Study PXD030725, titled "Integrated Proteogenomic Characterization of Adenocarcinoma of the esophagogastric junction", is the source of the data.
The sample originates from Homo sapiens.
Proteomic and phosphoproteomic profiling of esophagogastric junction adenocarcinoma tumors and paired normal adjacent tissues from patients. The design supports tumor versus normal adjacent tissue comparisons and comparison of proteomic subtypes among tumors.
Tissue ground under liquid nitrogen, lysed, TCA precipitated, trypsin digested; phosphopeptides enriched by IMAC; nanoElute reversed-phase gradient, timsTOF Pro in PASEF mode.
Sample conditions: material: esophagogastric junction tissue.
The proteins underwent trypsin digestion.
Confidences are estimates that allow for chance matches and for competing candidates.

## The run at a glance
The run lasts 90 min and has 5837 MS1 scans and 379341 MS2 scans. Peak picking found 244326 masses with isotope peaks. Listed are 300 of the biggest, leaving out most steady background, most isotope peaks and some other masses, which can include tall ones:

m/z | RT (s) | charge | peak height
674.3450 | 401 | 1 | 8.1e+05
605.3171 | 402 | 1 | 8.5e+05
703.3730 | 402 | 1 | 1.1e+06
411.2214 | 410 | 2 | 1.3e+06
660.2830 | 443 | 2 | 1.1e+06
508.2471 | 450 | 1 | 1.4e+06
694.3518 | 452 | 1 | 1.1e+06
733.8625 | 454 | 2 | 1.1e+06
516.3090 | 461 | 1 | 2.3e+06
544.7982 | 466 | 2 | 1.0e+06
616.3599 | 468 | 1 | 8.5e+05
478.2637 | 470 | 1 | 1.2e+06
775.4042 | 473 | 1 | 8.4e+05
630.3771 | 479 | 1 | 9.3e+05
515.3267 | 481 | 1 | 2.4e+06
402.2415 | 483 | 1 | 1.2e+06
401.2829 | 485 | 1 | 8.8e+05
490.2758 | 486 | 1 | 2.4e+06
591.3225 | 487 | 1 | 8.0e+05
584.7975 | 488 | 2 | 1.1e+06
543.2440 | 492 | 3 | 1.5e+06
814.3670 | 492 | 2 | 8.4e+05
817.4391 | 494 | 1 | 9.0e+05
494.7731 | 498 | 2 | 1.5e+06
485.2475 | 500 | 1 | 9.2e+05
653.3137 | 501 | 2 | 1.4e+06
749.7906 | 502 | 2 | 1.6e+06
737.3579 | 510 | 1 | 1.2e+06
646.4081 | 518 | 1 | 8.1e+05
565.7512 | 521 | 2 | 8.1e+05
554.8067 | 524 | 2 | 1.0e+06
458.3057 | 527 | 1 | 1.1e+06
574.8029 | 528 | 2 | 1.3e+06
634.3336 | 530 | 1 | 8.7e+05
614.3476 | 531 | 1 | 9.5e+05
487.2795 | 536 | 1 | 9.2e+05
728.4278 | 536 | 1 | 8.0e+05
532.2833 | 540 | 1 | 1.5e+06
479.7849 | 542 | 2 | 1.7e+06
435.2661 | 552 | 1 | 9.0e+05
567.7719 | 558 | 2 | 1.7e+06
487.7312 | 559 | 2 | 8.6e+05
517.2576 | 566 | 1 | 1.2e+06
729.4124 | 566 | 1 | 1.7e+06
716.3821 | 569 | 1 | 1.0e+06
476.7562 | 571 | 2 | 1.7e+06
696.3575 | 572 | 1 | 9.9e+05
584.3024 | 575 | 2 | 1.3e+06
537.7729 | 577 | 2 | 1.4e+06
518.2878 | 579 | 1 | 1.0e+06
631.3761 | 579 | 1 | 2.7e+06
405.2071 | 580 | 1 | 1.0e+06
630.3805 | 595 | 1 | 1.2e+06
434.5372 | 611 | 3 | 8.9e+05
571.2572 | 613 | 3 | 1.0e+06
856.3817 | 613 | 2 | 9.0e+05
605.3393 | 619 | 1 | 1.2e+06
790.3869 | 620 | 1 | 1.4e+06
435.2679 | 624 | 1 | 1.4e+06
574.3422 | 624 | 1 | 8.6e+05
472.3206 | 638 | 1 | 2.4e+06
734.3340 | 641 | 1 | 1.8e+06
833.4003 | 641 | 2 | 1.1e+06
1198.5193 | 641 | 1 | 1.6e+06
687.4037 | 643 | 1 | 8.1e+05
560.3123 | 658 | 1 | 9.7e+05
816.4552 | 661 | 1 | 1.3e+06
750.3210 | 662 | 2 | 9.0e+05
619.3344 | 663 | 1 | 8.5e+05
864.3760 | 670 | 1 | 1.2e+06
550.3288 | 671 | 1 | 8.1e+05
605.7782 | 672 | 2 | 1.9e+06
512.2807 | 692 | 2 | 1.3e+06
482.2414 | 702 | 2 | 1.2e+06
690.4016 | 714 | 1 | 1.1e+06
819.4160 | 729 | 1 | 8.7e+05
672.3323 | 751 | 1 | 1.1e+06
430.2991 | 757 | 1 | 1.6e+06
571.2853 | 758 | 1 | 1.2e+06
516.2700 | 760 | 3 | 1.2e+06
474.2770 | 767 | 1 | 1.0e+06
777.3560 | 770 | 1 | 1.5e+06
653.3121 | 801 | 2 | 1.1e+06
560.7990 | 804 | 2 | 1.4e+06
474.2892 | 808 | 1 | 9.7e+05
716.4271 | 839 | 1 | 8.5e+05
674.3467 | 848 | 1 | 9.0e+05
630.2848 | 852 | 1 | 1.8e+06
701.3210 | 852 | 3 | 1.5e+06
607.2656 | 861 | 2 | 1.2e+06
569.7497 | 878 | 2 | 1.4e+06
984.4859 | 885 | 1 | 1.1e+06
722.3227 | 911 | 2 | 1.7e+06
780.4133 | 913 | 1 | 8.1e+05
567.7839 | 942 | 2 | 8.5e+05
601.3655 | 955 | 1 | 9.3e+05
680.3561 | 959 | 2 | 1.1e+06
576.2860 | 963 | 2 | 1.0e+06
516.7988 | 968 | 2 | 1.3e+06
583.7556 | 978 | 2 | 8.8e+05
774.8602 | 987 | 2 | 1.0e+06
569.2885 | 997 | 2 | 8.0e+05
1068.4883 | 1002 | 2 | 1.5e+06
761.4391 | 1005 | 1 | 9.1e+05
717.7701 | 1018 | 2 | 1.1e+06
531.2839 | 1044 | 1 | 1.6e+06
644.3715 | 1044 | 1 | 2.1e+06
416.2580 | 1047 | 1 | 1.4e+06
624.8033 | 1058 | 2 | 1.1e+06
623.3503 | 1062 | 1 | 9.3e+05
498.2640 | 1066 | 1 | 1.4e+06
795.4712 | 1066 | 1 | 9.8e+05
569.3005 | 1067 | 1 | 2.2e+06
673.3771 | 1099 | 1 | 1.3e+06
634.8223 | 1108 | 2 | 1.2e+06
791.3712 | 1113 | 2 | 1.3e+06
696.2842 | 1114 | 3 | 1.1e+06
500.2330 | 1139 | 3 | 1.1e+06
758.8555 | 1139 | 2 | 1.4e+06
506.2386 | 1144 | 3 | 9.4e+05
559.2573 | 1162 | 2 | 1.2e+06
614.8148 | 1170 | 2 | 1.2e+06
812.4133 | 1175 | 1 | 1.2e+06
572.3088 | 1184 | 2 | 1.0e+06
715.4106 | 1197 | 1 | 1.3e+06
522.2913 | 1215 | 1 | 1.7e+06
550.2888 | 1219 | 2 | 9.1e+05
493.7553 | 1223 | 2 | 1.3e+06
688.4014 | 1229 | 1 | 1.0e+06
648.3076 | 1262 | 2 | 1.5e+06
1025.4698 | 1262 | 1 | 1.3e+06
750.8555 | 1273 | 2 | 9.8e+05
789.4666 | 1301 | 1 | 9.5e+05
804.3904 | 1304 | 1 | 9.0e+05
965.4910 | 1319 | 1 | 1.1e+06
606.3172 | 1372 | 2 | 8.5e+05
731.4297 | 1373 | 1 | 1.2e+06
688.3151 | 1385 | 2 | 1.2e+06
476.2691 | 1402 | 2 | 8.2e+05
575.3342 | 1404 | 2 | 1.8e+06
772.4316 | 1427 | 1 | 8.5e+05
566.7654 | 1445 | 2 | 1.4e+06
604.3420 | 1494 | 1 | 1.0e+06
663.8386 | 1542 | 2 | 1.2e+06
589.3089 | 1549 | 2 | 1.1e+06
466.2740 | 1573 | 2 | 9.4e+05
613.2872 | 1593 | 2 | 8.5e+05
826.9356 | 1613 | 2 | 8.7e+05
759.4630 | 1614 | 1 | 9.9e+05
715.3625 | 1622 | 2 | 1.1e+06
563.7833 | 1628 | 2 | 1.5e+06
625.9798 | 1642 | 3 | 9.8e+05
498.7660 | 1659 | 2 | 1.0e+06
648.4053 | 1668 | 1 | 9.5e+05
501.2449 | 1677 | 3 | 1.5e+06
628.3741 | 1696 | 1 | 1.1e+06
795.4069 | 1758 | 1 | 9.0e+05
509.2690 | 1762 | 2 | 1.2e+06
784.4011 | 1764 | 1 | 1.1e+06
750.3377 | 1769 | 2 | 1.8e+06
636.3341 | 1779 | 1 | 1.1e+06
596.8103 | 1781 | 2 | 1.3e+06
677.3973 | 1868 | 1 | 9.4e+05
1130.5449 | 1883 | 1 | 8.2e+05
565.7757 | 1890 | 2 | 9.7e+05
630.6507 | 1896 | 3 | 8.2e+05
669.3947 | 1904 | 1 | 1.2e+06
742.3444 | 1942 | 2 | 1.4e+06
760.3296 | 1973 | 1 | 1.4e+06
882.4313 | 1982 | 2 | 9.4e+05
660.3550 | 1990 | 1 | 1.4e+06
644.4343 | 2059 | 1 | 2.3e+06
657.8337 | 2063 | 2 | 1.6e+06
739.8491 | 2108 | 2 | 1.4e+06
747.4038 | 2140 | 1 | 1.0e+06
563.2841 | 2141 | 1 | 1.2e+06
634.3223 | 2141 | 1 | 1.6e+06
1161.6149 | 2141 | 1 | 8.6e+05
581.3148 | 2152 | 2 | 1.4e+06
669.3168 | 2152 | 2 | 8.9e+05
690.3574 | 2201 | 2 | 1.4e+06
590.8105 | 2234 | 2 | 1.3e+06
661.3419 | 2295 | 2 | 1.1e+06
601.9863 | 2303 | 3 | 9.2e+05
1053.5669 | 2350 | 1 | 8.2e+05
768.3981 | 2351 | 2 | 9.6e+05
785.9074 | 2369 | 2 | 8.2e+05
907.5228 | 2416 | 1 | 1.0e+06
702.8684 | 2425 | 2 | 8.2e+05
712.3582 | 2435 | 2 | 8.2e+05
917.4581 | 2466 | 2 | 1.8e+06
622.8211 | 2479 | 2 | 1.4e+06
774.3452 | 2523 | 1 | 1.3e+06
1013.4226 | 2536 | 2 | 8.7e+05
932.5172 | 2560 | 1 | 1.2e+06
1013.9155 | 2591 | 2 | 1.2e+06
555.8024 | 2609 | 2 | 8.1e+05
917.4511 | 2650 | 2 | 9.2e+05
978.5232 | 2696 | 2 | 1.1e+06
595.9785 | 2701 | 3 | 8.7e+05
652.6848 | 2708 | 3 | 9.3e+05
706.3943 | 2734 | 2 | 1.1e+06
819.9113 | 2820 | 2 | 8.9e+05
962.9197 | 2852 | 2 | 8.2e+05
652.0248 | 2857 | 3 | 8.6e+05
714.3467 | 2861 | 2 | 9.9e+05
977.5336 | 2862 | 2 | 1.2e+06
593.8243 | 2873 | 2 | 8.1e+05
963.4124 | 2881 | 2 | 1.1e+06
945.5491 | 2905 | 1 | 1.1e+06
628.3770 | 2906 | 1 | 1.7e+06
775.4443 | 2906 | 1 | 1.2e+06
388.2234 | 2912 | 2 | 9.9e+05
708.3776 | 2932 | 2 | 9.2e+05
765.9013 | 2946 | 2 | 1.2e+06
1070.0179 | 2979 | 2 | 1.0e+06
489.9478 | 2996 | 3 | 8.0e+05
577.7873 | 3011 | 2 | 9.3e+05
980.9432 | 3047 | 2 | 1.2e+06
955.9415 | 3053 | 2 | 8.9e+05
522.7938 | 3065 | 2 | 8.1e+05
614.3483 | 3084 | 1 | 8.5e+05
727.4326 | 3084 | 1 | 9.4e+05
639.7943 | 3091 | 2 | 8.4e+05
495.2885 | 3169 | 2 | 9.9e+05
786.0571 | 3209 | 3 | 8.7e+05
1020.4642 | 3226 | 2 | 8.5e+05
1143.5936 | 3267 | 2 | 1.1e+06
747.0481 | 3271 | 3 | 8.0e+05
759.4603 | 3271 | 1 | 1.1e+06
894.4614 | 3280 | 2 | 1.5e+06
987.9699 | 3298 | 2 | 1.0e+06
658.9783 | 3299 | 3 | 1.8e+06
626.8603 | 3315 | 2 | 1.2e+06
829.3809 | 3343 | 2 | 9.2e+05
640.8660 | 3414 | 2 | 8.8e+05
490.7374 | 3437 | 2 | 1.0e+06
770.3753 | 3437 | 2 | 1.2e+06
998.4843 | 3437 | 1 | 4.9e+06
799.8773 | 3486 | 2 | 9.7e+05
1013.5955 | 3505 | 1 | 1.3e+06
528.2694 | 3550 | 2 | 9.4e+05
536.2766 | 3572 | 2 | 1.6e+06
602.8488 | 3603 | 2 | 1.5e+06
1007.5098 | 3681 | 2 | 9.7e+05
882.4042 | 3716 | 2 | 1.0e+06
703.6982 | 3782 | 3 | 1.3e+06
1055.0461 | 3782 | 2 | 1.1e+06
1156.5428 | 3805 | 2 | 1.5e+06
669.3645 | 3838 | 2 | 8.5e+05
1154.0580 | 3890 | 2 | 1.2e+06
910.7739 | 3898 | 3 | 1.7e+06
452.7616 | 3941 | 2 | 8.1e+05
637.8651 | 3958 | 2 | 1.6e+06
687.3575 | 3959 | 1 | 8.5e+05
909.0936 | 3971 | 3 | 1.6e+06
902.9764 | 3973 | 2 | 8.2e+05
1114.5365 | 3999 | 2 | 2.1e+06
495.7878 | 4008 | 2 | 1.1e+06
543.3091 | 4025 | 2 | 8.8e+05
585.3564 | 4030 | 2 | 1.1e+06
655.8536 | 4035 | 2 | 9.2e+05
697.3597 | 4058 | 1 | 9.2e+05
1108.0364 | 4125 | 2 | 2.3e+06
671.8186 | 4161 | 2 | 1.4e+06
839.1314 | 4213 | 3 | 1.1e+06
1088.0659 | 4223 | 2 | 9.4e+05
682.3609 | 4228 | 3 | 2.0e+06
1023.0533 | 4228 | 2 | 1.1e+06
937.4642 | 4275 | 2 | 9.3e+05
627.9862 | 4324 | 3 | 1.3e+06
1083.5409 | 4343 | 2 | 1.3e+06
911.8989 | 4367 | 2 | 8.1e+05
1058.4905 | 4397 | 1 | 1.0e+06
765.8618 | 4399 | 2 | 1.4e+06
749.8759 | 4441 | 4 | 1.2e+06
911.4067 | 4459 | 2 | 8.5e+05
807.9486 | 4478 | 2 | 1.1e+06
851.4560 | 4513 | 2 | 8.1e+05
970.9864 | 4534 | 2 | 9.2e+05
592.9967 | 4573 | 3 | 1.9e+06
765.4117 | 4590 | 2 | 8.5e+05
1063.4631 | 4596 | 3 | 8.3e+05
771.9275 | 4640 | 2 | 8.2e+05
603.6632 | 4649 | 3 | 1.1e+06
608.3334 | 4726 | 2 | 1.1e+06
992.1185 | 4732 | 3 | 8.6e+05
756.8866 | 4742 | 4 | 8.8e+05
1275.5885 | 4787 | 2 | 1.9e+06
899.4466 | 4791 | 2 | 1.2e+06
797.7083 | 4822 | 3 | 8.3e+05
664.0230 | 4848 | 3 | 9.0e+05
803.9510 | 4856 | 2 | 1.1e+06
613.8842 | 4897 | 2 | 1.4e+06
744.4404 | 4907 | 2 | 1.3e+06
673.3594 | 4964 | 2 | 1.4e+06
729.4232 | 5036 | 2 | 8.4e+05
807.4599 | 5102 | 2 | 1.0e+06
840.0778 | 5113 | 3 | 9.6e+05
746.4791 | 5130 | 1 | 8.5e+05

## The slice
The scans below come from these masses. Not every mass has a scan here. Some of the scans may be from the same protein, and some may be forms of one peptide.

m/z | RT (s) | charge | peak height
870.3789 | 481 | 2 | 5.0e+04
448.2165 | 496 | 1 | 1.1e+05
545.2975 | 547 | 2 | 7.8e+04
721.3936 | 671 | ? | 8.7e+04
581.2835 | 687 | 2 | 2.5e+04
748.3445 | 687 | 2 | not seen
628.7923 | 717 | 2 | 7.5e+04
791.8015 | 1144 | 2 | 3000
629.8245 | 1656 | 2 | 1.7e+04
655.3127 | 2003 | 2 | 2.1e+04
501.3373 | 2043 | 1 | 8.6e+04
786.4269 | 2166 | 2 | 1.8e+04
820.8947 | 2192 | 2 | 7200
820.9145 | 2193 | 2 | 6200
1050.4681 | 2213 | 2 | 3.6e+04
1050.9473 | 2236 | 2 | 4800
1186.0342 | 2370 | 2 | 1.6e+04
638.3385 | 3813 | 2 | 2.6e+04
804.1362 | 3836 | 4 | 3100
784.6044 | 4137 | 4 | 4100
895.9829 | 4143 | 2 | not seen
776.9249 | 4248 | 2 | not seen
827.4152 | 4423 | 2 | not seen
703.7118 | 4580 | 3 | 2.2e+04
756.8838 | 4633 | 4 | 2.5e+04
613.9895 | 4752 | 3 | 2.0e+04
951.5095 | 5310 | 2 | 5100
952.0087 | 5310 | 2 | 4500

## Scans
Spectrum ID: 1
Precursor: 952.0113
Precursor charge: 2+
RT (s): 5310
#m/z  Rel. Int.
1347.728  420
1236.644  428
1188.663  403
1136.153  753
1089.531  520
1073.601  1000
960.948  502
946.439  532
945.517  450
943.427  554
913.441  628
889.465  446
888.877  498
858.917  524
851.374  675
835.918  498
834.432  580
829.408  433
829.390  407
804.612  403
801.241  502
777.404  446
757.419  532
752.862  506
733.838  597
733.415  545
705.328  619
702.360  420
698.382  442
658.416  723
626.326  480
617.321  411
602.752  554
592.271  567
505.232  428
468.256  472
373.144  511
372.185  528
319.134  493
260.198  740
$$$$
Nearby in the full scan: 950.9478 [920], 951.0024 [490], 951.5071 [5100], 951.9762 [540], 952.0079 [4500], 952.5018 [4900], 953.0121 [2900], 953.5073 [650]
ID: VVDELC[Carbamidomethyl]LVELTEEILK via the M+1 peak
Probability correct: 0.25
Alternative assignments: PDPEPVPPVGSKRQVGSR via the M+1 peak, 0.10; other, 0.65
From: Rap guanine nucleotide exchange factor 1 (RAPGEF1, Q13905), if the peptide is right
Peaks accounted for under the best match:
y2	260.198
b7	829.408
y9	1073.601

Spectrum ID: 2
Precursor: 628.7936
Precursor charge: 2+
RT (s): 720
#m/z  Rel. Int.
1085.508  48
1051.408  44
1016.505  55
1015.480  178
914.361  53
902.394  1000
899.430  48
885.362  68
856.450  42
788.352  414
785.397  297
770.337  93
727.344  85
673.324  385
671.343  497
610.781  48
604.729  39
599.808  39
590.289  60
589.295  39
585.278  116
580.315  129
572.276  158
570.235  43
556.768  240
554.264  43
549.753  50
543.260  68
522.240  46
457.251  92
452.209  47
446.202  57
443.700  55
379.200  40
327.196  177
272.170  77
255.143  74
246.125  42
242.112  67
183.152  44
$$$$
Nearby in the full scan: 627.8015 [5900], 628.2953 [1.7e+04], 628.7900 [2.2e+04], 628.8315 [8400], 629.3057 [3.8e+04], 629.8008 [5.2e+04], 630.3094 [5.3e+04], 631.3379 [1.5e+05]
ID: SGPINDTDANPR
Probability correct: 0.99
From: Caspase-7 (CASP7, P55210)
Peaks accounted for:
b3	242.112
y2-NH3	255.143
y2	272.170
b5-NH3	452.209
y4	457.251
y5-H2O	554.264
y10++	556.768
y5	572.276
y11++	585.278
y6	673.324
y7-H2O	770.337
y7	788.352
y8-NH3	885.362
y8	902.394
y9	1015.480

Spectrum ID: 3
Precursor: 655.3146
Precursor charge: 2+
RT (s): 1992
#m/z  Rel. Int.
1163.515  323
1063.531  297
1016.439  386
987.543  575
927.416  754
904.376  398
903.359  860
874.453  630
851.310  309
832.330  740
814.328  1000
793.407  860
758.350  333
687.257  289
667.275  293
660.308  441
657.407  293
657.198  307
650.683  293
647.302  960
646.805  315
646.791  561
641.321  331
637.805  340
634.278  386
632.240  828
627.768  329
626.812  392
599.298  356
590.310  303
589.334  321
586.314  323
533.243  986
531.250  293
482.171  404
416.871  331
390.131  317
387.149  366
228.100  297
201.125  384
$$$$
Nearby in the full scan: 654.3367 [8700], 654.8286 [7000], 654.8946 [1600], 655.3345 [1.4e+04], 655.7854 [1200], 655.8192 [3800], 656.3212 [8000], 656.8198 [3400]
ID: N[Deamidated]GTDKDAEALFK
Probability correct: 0.95
From: Caspase-7 (CASP7, P55210)
Peaks accounted for:
int(DAEA)	387.149
y5-H2O	589.334
y5-NH3	590.310
b6	632.240
precursor-NH3++	646.805
y7	793.407
b8-H2O	814.328
b8	832.330
b9	903.359
b10	1016.439
b11	1163.515

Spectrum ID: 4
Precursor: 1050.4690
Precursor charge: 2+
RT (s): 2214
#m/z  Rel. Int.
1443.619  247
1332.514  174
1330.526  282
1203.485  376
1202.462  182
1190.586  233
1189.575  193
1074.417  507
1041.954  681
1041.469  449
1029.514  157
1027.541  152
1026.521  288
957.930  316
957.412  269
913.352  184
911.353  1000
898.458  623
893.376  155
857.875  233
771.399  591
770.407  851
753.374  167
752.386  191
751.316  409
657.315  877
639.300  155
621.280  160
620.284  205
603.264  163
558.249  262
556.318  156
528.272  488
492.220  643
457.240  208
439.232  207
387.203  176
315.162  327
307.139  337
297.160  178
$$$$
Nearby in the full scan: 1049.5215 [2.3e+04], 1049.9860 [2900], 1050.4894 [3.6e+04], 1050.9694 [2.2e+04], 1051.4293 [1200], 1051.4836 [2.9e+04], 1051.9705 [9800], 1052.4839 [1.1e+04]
ID: VSQAAAELQQYC[Carbamidomethyl]MQNAC[Carbamidomethyl]K
Probability correct: 0.99
From: Guanine nucleotide-binding protein G(I)/G(S)/G(O) subunit gamma-10 (GNG10, P50151)
Peaks accounted for:
b3-H2O	297.160
y2	307.139
b3	315.162
b5-H2O	439.232
b5	457.240
y4	492.220
b6	528.272
y5-NH3	603.264
y5	620.284
b7-H2O	639.300
b7	657.315
y6	751.316
b8-H2O	752.386
b8-NH3	753.374
b8	770.407
y14++	857.875
y15++	893.376
b9	898.458
y7	911.353
y16++	957.412
b10	1026.521
precursor-H2O++	1041.469
precursor-NH3++	1041.954
y8	1074.417
b11	1189.575
b11 isotope	1190.586
y9	1202.462
y10	1330.526
y11	1443.619

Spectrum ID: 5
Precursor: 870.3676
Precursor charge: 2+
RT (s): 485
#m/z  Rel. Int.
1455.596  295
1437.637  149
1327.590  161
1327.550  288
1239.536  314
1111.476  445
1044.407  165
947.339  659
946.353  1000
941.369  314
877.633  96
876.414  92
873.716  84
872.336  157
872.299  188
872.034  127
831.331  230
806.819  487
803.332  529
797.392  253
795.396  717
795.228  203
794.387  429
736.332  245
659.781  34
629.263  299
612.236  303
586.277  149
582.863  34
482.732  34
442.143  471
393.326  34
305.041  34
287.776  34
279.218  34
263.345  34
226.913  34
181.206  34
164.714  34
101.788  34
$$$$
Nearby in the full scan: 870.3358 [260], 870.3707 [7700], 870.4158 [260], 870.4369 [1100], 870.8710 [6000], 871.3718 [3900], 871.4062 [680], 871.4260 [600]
ID: HFESQSDDPHFHEK
Probability correct: 0.90
From: Caspase-7 (CASP7, P55210)
Peaks accounted for:
b5-NH3	612.236
b5	629.263
y6	794.387
a7	803.332
b7	831.331
b8	946.353
y9	1111.476
y10	1239.536
b11	1327.550
y12	1455.596

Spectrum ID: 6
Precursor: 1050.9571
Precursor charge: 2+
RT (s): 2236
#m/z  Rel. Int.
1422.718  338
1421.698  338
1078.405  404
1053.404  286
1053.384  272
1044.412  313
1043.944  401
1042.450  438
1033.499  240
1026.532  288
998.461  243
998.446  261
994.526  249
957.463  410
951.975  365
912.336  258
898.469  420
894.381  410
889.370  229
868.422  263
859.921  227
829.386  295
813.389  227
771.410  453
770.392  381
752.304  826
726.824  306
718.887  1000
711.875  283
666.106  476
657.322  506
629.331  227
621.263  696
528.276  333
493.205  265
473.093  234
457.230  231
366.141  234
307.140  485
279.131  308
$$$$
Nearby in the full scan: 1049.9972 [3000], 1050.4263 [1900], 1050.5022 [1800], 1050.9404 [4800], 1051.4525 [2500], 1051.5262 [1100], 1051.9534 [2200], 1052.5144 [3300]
Compared with scan 4, this peptide measures about 0.98 Da heavier. The peaks in common include that scan's b6, b7, b8, b9, b10 and y2. Moved by the same mass: that scan's y4 to 493.205, y5 to 621.263, y6 to 752.304, y7 to 912.336.
ID: VSQAAAELQQYC[Carbamidomethyl]MQN[Deamidated]AC[Carbamidomethyl]K
Probability correct: 0.50
Alternative assignments: other, 0.50
From: Guanine nucleotide-binding protein G(I)/G(S)/G(O) subunit gamma-10 (GNG10, P50151), if the peptide is right
Peaks accounted for:
y2	307.140
y4	493.205
b6	528.276
y5	621.263
b7	657.322
y6	752.304
b8	770.392
b9	898.469
y7	912.336
b10	1026.532
precursor-NH3++	1042.450

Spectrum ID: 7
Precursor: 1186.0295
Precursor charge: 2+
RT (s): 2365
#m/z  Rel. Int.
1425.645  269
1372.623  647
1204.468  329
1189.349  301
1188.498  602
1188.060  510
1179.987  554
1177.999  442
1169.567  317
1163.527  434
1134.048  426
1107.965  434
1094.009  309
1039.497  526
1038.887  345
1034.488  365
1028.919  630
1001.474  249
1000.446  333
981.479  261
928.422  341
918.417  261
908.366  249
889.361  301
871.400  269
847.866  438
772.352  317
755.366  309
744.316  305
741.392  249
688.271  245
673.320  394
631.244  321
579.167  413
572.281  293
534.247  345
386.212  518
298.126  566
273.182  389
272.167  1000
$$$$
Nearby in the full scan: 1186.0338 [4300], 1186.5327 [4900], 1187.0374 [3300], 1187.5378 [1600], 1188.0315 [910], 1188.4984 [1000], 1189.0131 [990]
Against scan 2, the neutral mass is about 1114.47 Da heavier. The peaks in common include that scan's y2, y5 and y6.
ID: GTELDDGIQADSGPINDTDANPR
Probability correct: 0.90
From: Caspase-7 (CASP7, P55210)
Peaks accounted for:
y2	272.167
y3	386.212
y5	572.281
b6	631.244
y6	673.320
b7	688.271
y18++	928.422
b10	1000.446
y11	1169.567
y14-NH3	1425.645

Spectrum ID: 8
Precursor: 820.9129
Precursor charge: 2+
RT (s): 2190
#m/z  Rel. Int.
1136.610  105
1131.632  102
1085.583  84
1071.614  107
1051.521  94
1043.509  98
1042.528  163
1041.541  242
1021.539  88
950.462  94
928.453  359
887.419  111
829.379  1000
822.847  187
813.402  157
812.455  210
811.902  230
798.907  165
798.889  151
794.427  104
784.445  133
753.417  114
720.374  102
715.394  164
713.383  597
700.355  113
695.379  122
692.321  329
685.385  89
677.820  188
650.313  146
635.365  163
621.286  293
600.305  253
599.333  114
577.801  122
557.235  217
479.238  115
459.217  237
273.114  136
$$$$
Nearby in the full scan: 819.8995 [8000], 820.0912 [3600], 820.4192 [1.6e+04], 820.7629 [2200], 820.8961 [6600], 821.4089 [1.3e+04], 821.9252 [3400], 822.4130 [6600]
ID: GGSGDILLVHATETDR
Probability correct: 0.90
From: Rap guanine nucleotide exchange factor 1 (RAPGEF1, Q13905)
Peaks accounted for:
y2-NH3	273.114
y10++	577.801
b7	600.305
y5	621.286
a8	685.385
y6	692.321
b8-H2O	695.379
b8	713.383
y13++	720.374
b9-H2O	794.427
precursor-H2O++	811.902
b9	812.455
y7	829.379
y8	928.453
y9	1041.541
y10-H2O	1136.610

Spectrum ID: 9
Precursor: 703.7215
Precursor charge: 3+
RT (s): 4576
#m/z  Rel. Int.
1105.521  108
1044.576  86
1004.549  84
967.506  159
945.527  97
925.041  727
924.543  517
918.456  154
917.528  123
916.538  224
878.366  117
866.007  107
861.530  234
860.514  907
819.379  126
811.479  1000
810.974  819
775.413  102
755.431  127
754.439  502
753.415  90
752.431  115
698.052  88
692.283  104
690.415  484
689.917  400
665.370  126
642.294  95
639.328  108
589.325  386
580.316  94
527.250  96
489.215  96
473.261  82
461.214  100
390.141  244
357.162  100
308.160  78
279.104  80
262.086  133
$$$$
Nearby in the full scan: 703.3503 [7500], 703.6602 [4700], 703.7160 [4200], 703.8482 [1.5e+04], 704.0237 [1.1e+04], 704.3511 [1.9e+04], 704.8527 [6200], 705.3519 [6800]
ID: TC[Carbamidomethyl]QVLEALNVLVNRPNIR
Probability correct: 0.90
From: Ubiquitin/ISG15-conjugating enzyme E2 L6 (UBE2L6, O14933)
Peaks accounted for:
b2	262.086
b3	390.141
a4	461.214
b4	489.215
y12++	689.917
y12++ isotope	690.415
precursor-NH3+++	698.052
y6-NH3	752.431
y13++	754.439
y14++	810.974
y14++ isotope	811.479
y15++	860.514
y16++	924.543
y16++ isotope	925.041
y17++	1004.549

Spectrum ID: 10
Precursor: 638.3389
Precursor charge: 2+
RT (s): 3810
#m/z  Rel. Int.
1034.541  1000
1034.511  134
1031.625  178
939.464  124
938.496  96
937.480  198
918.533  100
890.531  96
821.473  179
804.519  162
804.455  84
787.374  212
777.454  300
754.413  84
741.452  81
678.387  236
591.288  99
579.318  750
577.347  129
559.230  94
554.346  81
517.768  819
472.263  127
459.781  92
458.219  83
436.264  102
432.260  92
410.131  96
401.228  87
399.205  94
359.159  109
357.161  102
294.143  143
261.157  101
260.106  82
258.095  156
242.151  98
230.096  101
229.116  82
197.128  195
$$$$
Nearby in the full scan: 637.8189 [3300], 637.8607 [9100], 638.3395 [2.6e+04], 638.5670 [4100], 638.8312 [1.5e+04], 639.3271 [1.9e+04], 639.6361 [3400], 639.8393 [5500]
ID: QIPC[Carbamidomethyl]VVSMLTK
Probability correct: 0.99
From: Caspase-7 (CASP7, P55210)
Peaks accounted for:
b2	242.151
int(C[Carbamidomethyl]V)	260.106
int(PC[Carbamidomethyl]V)	357.161
y9++	517.768
y5	579.318
y6	678.387
y7	777.454
y8	937.480
y9	1034.541

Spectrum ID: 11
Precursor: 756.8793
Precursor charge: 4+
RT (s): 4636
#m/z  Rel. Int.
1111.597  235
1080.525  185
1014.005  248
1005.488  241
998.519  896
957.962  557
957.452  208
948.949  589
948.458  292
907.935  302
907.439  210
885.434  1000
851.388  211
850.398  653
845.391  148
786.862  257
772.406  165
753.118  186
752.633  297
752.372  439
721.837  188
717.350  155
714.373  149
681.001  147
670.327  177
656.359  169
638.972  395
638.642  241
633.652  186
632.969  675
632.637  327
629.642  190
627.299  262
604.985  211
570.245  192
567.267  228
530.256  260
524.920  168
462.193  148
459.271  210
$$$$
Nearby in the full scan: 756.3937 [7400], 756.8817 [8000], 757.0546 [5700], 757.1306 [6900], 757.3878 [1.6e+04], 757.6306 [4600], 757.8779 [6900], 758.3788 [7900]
ID: PGTLHDFHSHEIAEQLTLLDAELFYK
Probability correct: 0.60
Alternative assignments: other, 0.40
From: Rap guanine nucleotide exchange factor 1 (RAPGEF1, Q13905), if the peptide is right
Peaks accounted for:
b15+++	567.267
b17+++	638.642
b17+++ isotope	638.972
b13++	721.837
b20+++	752.372
precursor-NH3++++	752.633
b15++	850.398
y7	885.434
b17-H2O++	948.458
b17-NH3++	948.949
b17++	957.452
y8	998.519
b18-NH3++	1005.488
b18++	1014.005
y9	1111.597

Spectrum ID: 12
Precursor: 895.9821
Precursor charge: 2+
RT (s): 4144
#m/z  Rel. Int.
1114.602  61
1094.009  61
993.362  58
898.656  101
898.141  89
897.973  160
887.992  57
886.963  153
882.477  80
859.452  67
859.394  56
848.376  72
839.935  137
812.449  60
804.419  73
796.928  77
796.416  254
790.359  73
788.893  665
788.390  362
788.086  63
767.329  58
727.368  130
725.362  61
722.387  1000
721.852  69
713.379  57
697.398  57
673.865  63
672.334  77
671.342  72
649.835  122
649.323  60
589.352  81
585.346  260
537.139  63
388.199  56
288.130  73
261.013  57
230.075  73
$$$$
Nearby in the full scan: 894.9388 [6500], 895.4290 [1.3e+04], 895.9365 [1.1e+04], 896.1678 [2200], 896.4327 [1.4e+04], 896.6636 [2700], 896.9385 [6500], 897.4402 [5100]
ID: ISFPPEYPFKPPMIK
Probability correct: 0.90
From: Ubiquitin/ISG15-conjugating enzyme E2 L6 (UBE2L6, O14933)
Peaks accounted for:
y5	585.346
b6	671.342
y11++	673.865
y12-H2O++	713.379
y12++	722.387
precursor-H2O++	886.963

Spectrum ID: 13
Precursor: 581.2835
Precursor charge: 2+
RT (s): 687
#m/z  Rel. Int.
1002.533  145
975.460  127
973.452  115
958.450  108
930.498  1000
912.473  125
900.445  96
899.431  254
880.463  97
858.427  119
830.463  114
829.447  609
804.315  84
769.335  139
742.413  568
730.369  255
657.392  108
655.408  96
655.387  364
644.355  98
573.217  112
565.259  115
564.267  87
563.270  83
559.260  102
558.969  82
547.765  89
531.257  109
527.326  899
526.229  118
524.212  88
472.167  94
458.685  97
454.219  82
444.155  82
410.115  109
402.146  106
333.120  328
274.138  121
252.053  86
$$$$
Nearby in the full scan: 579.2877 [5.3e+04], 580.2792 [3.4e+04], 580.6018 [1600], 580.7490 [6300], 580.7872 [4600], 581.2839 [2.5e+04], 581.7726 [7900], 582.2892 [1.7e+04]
ID: C[Carbamidomethyl]ATSSQPLAAR
Probability correct: 0.99
From: Rap guanine nucleotide exchange factor 1 (RAPGEF1, Q13905)
Peaks accounted for:
b3	333.120
b4-H2O	402.146
y5	527.326
y6	655.387
y7	742.413
y8	829.447
y9-H2O	912.473
y9	930.498

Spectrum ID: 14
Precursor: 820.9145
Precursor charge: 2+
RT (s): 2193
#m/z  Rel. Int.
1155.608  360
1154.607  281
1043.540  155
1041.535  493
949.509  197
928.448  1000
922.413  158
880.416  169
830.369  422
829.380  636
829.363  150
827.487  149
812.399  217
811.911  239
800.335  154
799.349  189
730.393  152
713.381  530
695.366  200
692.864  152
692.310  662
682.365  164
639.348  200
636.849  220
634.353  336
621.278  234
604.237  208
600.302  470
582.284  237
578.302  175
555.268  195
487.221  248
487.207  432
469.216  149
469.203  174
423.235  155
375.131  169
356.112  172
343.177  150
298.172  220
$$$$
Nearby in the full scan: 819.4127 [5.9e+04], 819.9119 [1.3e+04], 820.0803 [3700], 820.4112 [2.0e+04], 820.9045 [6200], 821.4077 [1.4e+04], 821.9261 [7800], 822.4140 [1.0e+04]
The same precursor as scan 8 and at about the same time. The peaks in common include scan 8's b7, b8, y5, y6, y7, y8 and y9.
ID: GGSGDILLVHATETDR
Probability correct: 0.90
From: Rap guanine nucleotide exchange factor 1 (RAPGEF1, Q13905)
Peaks accounted for:
b6-H2O	469.203
b6	487.221
b7-H2O	582.284
b7	600.302
y5	621.278
y11++	634.353
y6	692.310
b8-H2O	695.366
b8	713.381
precursor-H2O++	811.911
precursor-NH3++	812.399
y7	829.380
y8	928.448
b10	949.509
y9	1041.535
y10	1154.607
y10 isotope	1155.608

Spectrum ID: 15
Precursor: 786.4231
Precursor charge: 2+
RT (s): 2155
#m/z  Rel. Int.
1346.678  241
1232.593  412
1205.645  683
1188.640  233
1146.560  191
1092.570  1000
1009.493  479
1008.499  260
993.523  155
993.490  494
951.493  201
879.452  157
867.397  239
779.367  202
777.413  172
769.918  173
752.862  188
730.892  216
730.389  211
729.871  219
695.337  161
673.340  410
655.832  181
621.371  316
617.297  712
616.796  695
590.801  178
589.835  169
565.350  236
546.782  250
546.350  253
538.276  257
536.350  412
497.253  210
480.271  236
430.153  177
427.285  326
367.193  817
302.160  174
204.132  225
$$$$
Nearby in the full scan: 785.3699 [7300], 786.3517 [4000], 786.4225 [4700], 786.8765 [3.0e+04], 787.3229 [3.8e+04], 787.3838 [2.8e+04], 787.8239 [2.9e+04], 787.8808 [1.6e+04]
ID: ILLSHGEENVIYGK
Probability correct: 0.99
From: Caspase-7 (CASP7, P55210)
Peaks accounted for:
y2	204.132
y3	367.193
b4	427.285
int(GEEN)	430.153
y4	480.271
b9++	497.253
b10-NH3++	538.276
b5-H2O	546.350
b10++	546.782
y11++	616.796
y11++ isotope	617.297
b6	621.371
y12++	673.340
y13++	729.871
precursor-H2O++	777.413
b8	879.452
y8	951.493
b9	993.490
y9	1008.499
b10	1092.570
b11-NH3	1188.640
b11	1205.645
y11	1232.593

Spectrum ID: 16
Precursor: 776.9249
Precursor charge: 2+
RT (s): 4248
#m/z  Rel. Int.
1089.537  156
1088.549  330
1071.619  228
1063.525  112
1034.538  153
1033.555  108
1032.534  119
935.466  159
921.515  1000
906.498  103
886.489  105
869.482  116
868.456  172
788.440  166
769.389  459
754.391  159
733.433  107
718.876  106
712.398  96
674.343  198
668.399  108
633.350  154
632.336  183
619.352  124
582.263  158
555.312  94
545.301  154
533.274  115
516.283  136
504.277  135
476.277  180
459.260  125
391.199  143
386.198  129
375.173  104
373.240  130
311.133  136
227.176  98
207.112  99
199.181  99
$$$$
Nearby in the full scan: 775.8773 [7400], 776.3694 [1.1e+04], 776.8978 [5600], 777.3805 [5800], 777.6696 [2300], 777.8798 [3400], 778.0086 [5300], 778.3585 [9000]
ID: VFSGIQPTGILHLGN
Probability correct: 0.50
Alternative assignments: other, 0.50
From: Tryptophan--tRNA ligase, mitochondrial (WARS2, Q9UGM6), if the peptide is right
Peaks accounted for:
b4	391.199
b5	504.277
y10-H2O++	516.283
int(PTGILH)	619.352
b6	632.336
y14-NH3++	718.876
y9	921.515
y10-NH3	1032.534

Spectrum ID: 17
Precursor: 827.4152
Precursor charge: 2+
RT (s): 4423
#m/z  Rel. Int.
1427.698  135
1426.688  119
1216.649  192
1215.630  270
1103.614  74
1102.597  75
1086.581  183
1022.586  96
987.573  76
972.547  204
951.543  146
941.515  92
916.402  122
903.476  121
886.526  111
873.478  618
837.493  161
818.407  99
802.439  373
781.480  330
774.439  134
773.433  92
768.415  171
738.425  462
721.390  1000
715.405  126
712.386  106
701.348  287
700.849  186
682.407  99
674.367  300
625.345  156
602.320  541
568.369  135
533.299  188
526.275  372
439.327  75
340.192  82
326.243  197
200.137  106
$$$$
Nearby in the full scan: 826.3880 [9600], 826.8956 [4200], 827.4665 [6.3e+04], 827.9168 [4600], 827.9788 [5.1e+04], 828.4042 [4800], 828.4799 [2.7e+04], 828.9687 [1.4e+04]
ID: NLSSDDANVLVWHAL
Probability correct: 0.99
From: Ubiquitin/ISG15-conjugating enzyme E2 L6 (UBE2L6, O14933)
Peaks accounted for:
a2	200.137
y3	340.192
y4	526.275
y5	625.345
y6	738.425
precursor-H2O++	818.407
y7	837.493
b9	916.402
y8	951.543
y9	1022.586
y13	1426.688
y13 isotope	1427.698

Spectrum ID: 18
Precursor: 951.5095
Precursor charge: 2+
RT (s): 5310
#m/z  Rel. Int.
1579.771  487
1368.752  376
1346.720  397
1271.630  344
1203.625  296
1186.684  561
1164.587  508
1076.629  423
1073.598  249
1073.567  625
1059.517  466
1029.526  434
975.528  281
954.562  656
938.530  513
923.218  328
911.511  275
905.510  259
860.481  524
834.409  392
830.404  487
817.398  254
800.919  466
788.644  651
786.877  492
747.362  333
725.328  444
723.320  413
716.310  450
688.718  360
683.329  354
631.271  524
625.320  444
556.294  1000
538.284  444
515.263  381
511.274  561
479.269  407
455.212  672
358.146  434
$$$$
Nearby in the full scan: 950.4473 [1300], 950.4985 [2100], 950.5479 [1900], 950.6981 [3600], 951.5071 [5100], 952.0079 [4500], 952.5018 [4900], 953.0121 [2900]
ID: VVDELC[Carbamidomethyl]LVELTEEILK
Probability correct: 0.60
Alternative assignments: other, 0.40
From: Rap guanine nucleotide exchange factor 1 (RAPGEF1, Q13905), if the peptide is right
Peaks accounted for:
y8-NH3++	479.269
b5-H2O	538.284
b5	556.294
y9	1073.598
y10	1186.684
y11	1346.720

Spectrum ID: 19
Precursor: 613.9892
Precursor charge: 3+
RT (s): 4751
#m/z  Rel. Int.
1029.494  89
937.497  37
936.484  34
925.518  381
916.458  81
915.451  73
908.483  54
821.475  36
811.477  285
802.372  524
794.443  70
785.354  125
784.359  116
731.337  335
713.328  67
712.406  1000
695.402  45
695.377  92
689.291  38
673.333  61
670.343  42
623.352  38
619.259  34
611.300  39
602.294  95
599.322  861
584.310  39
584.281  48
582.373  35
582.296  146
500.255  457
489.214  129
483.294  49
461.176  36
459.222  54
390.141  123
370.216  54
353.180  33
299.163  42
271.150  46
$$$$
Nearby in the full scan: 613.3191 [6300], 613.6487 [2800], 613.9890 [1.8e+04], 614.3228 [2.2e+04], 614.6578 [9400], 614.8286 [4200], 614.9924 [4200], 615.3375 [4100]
ID: TC[Carbamidomethyl]QVLEALNVLVNRPN
Probability correct: 0.99
From: Ubiquitin/ISG15-conjugating enzyme E2 L6 (UBE2L6, O14933)
Peaks accounted for:
int(NR)	271.150
int(VNR)	370.216
b3	390.141
b4	489.214
y4	500.255
y5-NH3	582.296
b5-H2O	584.281
y5	599.322
b5	602.294
y6-NH3	695.377
y6	712.406
b6-H2O	713.328
b6	731.337
b7-H2O	784.359
b7-NH3	785.354
y7-NH3	794.443
b7	802.372
y7	811.477
y8-NH3	908.483
b8	915.451
b8 isotope	916.458
y8	925.518
b9	1029.494

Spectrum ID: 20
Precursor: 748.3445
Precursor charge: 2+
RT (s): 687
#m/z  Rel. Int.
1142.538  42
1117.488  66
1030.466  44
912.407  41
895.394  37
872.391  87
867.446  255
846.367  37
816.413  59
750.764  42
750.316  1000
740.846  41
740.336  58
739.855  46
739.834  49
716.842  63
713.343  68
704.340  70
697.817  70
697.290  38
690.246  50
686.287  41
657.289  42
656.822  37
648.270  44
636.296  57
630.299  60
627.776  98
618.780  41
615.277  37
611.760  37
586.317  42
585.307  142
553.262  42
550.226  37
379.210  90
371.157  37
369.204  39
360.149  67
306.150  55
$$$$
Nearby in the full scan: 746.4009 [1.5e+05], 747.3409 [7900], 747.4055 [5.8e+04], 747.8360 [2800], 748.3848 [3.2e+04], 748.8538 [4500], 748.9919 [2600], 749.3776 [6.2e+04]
ID: IQHSSALSSC[Carbamidomethyl]YSR
Probability correct: 0.99
From: Rap guanine nucleotide exchange factor 1 (RAPGEF1, Q13905)
Peaks accounted for:
b7++	369.204
y6-H2O++	371.157
b3	379.210
b5	553.262
y11-H2O++	618.780
y11++	627.776
precursor-NH3++	739.834
precursor-NH3++ isotope	740.336
y7	872.391
y9	1030.466
y10	1117.488

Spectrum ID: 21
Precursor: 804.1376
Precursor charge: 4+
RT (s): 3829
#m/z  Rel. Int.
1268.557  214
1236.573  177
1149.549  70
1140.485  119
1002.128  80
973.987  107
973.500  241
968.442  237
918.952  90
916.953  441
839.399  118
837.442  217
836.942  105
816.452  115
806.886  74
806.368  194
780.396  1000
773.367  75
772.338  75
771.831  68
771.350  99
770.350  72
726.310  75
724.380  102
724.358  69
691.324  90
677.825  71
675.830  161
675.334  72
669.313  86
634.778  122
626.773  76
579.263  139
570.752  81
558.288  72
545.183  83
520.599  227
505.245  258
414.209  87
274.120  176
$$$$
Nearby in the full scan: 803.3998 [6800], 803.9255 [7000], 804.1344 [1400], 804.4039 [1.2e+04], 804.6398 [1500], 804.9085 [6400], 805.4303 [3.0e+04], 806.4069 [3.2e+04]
ID: IYHPNVDEN[Deamidated]GQIC[Carbamidomethyl]LPIISSENWKPC[Carbamidomethyl]TK
Probability correct: 0.95
From: Ubiquitin/ISG15-conjugating enzyme E2 L6 (UBE2L6, O14933)
Peaks accounted for:
int(IC[Carbamidomethyl])	274.120
b3	414.209
y4	505.245
y13+++	520.599
y14+++	558.288
b10++	570.752
b11++	634.778
y11++	675.334
b12++	691.324
b6	724.380
b13++	771.350
y13++	780.396
y14++	836.942
b7	839.399
y15++	916.953
b8	968.442
y16++	973.500
b10	1140.485
y9	1149.549
y10	1236.573
b11	1268.557

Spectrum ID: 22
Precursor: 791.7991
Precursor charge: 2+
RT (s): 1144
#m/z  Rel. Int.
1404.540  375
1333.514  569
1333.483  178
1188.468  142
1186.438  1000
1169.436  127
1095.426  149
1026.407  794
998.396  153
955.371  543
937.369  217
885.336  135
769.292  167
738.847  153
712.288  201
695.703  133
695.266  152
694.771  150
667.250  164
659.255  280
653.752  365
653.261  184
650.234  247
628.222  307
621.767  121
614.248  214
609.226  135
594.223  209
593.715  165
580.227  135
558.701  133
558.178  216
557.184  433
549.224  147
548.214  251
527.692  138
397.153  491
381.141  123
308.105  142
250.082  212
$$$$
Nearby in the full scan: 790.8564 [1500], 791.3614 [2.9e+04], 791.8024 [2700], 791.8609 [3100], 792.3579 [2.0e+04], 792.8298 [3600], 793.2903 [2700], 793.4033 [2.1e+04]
ID: ASEEDHTNAAC[Carbamidomethyl]FAC[Carbamidomethyl]
Probability correct: 0.80
Alternative assignments: other, 0.20
From: Caspase-7 (CASP7, P55210), if the peptide is right
Peaks accounted for:
y2	250.082
int(C[Carbamidomethyl]F)	308.105
y3	397.153
y4	557.184
b11++	593.715
y5	628.222
b12++	667.250
b9-H2O	937.369
b9	955.371
b10	1026.407
b11	1186.438
b12	1333.514
b13	1404.540

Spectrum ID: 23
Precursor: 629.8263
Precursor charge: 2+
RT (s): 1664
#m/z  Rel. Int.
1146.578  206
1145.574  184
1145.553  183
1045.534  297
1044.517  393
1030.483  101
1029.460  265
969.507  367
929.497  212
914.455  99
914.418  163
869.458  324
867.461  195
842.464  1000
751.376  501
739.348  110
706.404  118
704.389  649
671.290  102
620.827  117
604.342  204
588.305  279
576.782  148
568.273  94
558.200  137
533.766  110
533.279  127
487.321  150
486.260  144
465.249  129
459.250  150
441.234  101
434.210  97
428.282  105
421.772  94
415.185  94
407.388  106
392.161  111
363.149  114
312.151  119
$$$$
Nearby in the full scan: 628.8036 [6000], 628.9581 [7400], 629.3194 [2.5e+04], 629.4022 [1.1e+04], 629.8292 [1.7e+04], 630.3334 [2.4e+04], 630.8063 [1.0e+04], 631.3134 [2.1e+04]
ID: ITDSPEEIVQK
Probability correct: 0.99
From: Tryptophan--tRNA ligase, mitochondrial (WARS2, Q9UGM6)
Peaks accounted for:
b3-H2O	312.151
y8++	465.249
y4	487.321
precursor-H2O++	620.827
y7	842.464
y8	929.497
y9	1044.517
y10	1145.574
y10 isotope	1146.578

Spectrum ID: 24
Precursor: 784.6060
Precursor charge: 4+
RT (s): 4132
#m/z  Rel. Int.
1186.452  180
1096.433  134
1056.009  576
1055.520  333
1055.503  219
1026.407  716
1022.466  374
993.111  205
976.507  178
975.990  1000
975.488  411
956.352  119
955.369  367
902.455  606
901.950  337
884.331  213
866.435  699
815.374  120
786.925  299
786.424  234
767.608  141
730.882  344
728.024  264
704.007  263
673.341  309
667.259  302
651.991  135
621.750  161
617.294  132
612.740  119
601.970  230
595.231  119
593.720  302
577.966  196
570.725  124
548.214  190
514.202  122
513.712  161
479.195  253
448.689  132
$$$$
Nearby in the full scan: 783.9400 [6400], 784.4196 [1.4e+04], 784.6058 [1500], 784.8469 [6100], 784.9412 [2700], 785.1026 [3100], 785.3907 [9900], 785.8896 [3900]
ID: ASEEDHTNAAC[Carbamidomethyl]FAC[Carbamidomethyl]ILLSHGEENVIYGK
Probability correct: 0.90
From: Caspase-7 (CASP7, P55210)
Peaks accounted for:
b10++	513.712
y15+++	577.966
b11++	593.720
b12++	667.259
y12++	673.341
y18+++	704.007
y14++	786.424
y14++ isotope	786.925
y15++	866.435
b8	884.331
y16++	901.950
y16++ isotope	902.455
b9	955.369
y17++	975.488
y26+++	993.111
b10	1026.407
y18++	1055.503
b11	1186.452

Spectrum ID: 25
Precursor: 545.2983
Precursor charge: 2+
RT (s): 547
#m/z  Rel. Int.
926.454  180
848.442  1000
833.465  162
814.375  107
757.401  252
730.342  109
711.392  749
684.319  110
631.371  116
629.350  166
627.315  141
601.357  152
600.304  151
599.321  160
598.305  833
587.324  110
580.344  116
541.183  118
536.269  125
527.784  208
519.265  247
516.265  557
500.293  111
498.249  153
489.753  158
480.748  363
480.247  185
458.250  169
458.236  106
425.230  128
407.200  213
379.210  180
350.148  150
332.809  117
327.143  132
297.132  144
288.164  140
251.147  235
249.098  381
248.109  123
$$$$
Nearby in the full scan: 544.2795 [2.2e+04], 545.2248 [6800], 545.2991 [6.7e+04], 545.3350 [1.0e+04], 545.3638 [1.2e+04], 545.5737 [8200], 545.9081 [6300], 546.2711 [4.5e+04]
ID: LQHLHQWK
Probability correct: 0.99
From: Tryptophan--tRNA ligase, mitochondrial (WARS2, Q9UGM6)
Peaks accounted for:
b3	379.210
y7-NH3++	480.247
int(QHLH)	516.265
y4	598.305
a5	601.357
b5	629.350
y5	711.392
b6	757.401
y6	848.442
b7-NH3	926.454

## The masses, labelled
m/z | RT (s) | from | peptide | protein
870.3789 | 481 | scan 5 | HFESQSDDPHFHEK | CASP7
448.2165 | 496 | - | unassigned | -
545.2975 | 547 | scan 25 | LQHLHQWK | WARS2
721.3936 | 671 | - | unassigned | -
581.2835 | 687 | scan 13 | C[Carbamidomethyl]ATSSQPLAAR | RAPGEF1
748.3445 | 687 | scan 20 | IQHSSALSSC[Carbamidomethyl]YSR | RAPGEF1
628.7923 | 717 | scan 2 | SGPINDTDANPR | CASP7
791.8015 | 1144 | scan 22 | ASEEDHTNAAC[Carbamidomethyl]FAC[Carbamidomethyl] (uncertain) | CASP7, if the peptide is right
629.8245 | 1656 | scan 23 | ITDSPEEIVQK | WARS2
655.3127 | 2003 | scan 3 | N[Deamidated]GTDKDAEALFK | CASP7
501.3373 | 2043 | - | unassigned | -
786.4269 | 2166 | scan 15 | ILLSHGEENVIYGK | CASP7
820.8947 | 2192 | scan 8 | GGSGDILLVHATETDR | RAPGEF1
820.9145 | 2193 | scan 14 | GGSGDILLVHATETDR | RAPGEF1
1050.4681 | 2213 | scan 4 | VSQAAAELQQYC[Carbamidomethyl]MQNAC[Carbamidomethyl]K | GNG10
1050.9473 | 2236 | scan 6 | VSQAAAELQQYC[Carbamidomethyl]MQN[Deamidated]AC[Carbamidomethyl]K (uncertain) | GNG10, if the peptide is right
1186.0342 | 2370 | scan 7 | GTELDDGIQADSGPINDTDANPR | CASP7
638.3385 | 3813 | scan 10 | QIPC[Carbamidomethyl]VVSMLTK | CASP7
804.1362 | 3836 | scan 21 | IYHPNVDEN[Deamidated]GQIC[Carbamidomethyl]LPIISSENWKPC[Carbamidomethyl]TK | UBE2L6
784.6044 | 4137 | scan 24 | ASEEDHTNAAC[Carbamidomethyl]FAC[Carbamidomethyl]ILLSHGEENVIYGK | CASP7
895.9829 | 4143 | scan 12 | ISFPPEYPFKPPMIK | UBE2L6
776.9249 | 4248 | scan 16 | VFSGIQPTGILHLGN (uncertain) | WARS2, if the peptide is right
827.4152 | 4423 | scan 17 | NLSSDDANVLVWHAL | UBE2L6
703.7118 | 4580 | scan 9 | TC[Carbamidomethyl]QVLEALNVLVNRPNIR | UBE2L6
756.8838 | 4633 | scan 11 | PGTLHDFHSHEIAEQLTLLDAELFYK (uncertain) | RAPGEF1, if the peptide is right
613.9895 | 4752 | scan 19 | TC[Carbamidomethyl]QVLEALNVLVNRPN | UBE2L6
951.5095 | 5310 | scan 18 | VVDELC[Carbamidomethyl]LVELTEEILK (uncertain) | RAPGEF1, if the peptide is right
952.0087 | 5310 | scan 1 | VVDELC[Carbamidomethyl]LVELTEEILK via the M+1 peak (only a guess) | RAPGEF1, if the peptide is right

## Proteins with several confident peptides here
- Scans 2, 3, 5, 7, 10, 15 and 24: 7 peptides of Caspase-7 (CASP7, P55210). These scans cover residues 88-99, 126-153, 188-210, 272-285 and 287-297 of its 303 residues. Scan 22 may belong here too.
- Scans 8, 13, 14 and 20: 3 peptides of Rap guanine nucleotide exchange factor 1 (RAPGEF1, Q13905). These scans cover residues 145-157, 694-709 and 817-827 of its 1077 residues. Scans 1, 11 and 18 may belong here too.
- Scans 9, 12, 17, 19 and 21: 5 peptides of Ubiquitin/ISG15-conjugating enzyme E2 L6 (UBE2L6, O14933). These scans cover residues 24-38, 55-69 and 74-118 of its 153 residues.
- Scans 23 and 25: 2 peptides of Tryptophan--tRNA ligase, mitochondrial (WARS2, Q9UGM6). These scans cover residues 136-143 and 240-250 of its 360 residues. Scan 16 may belong here too.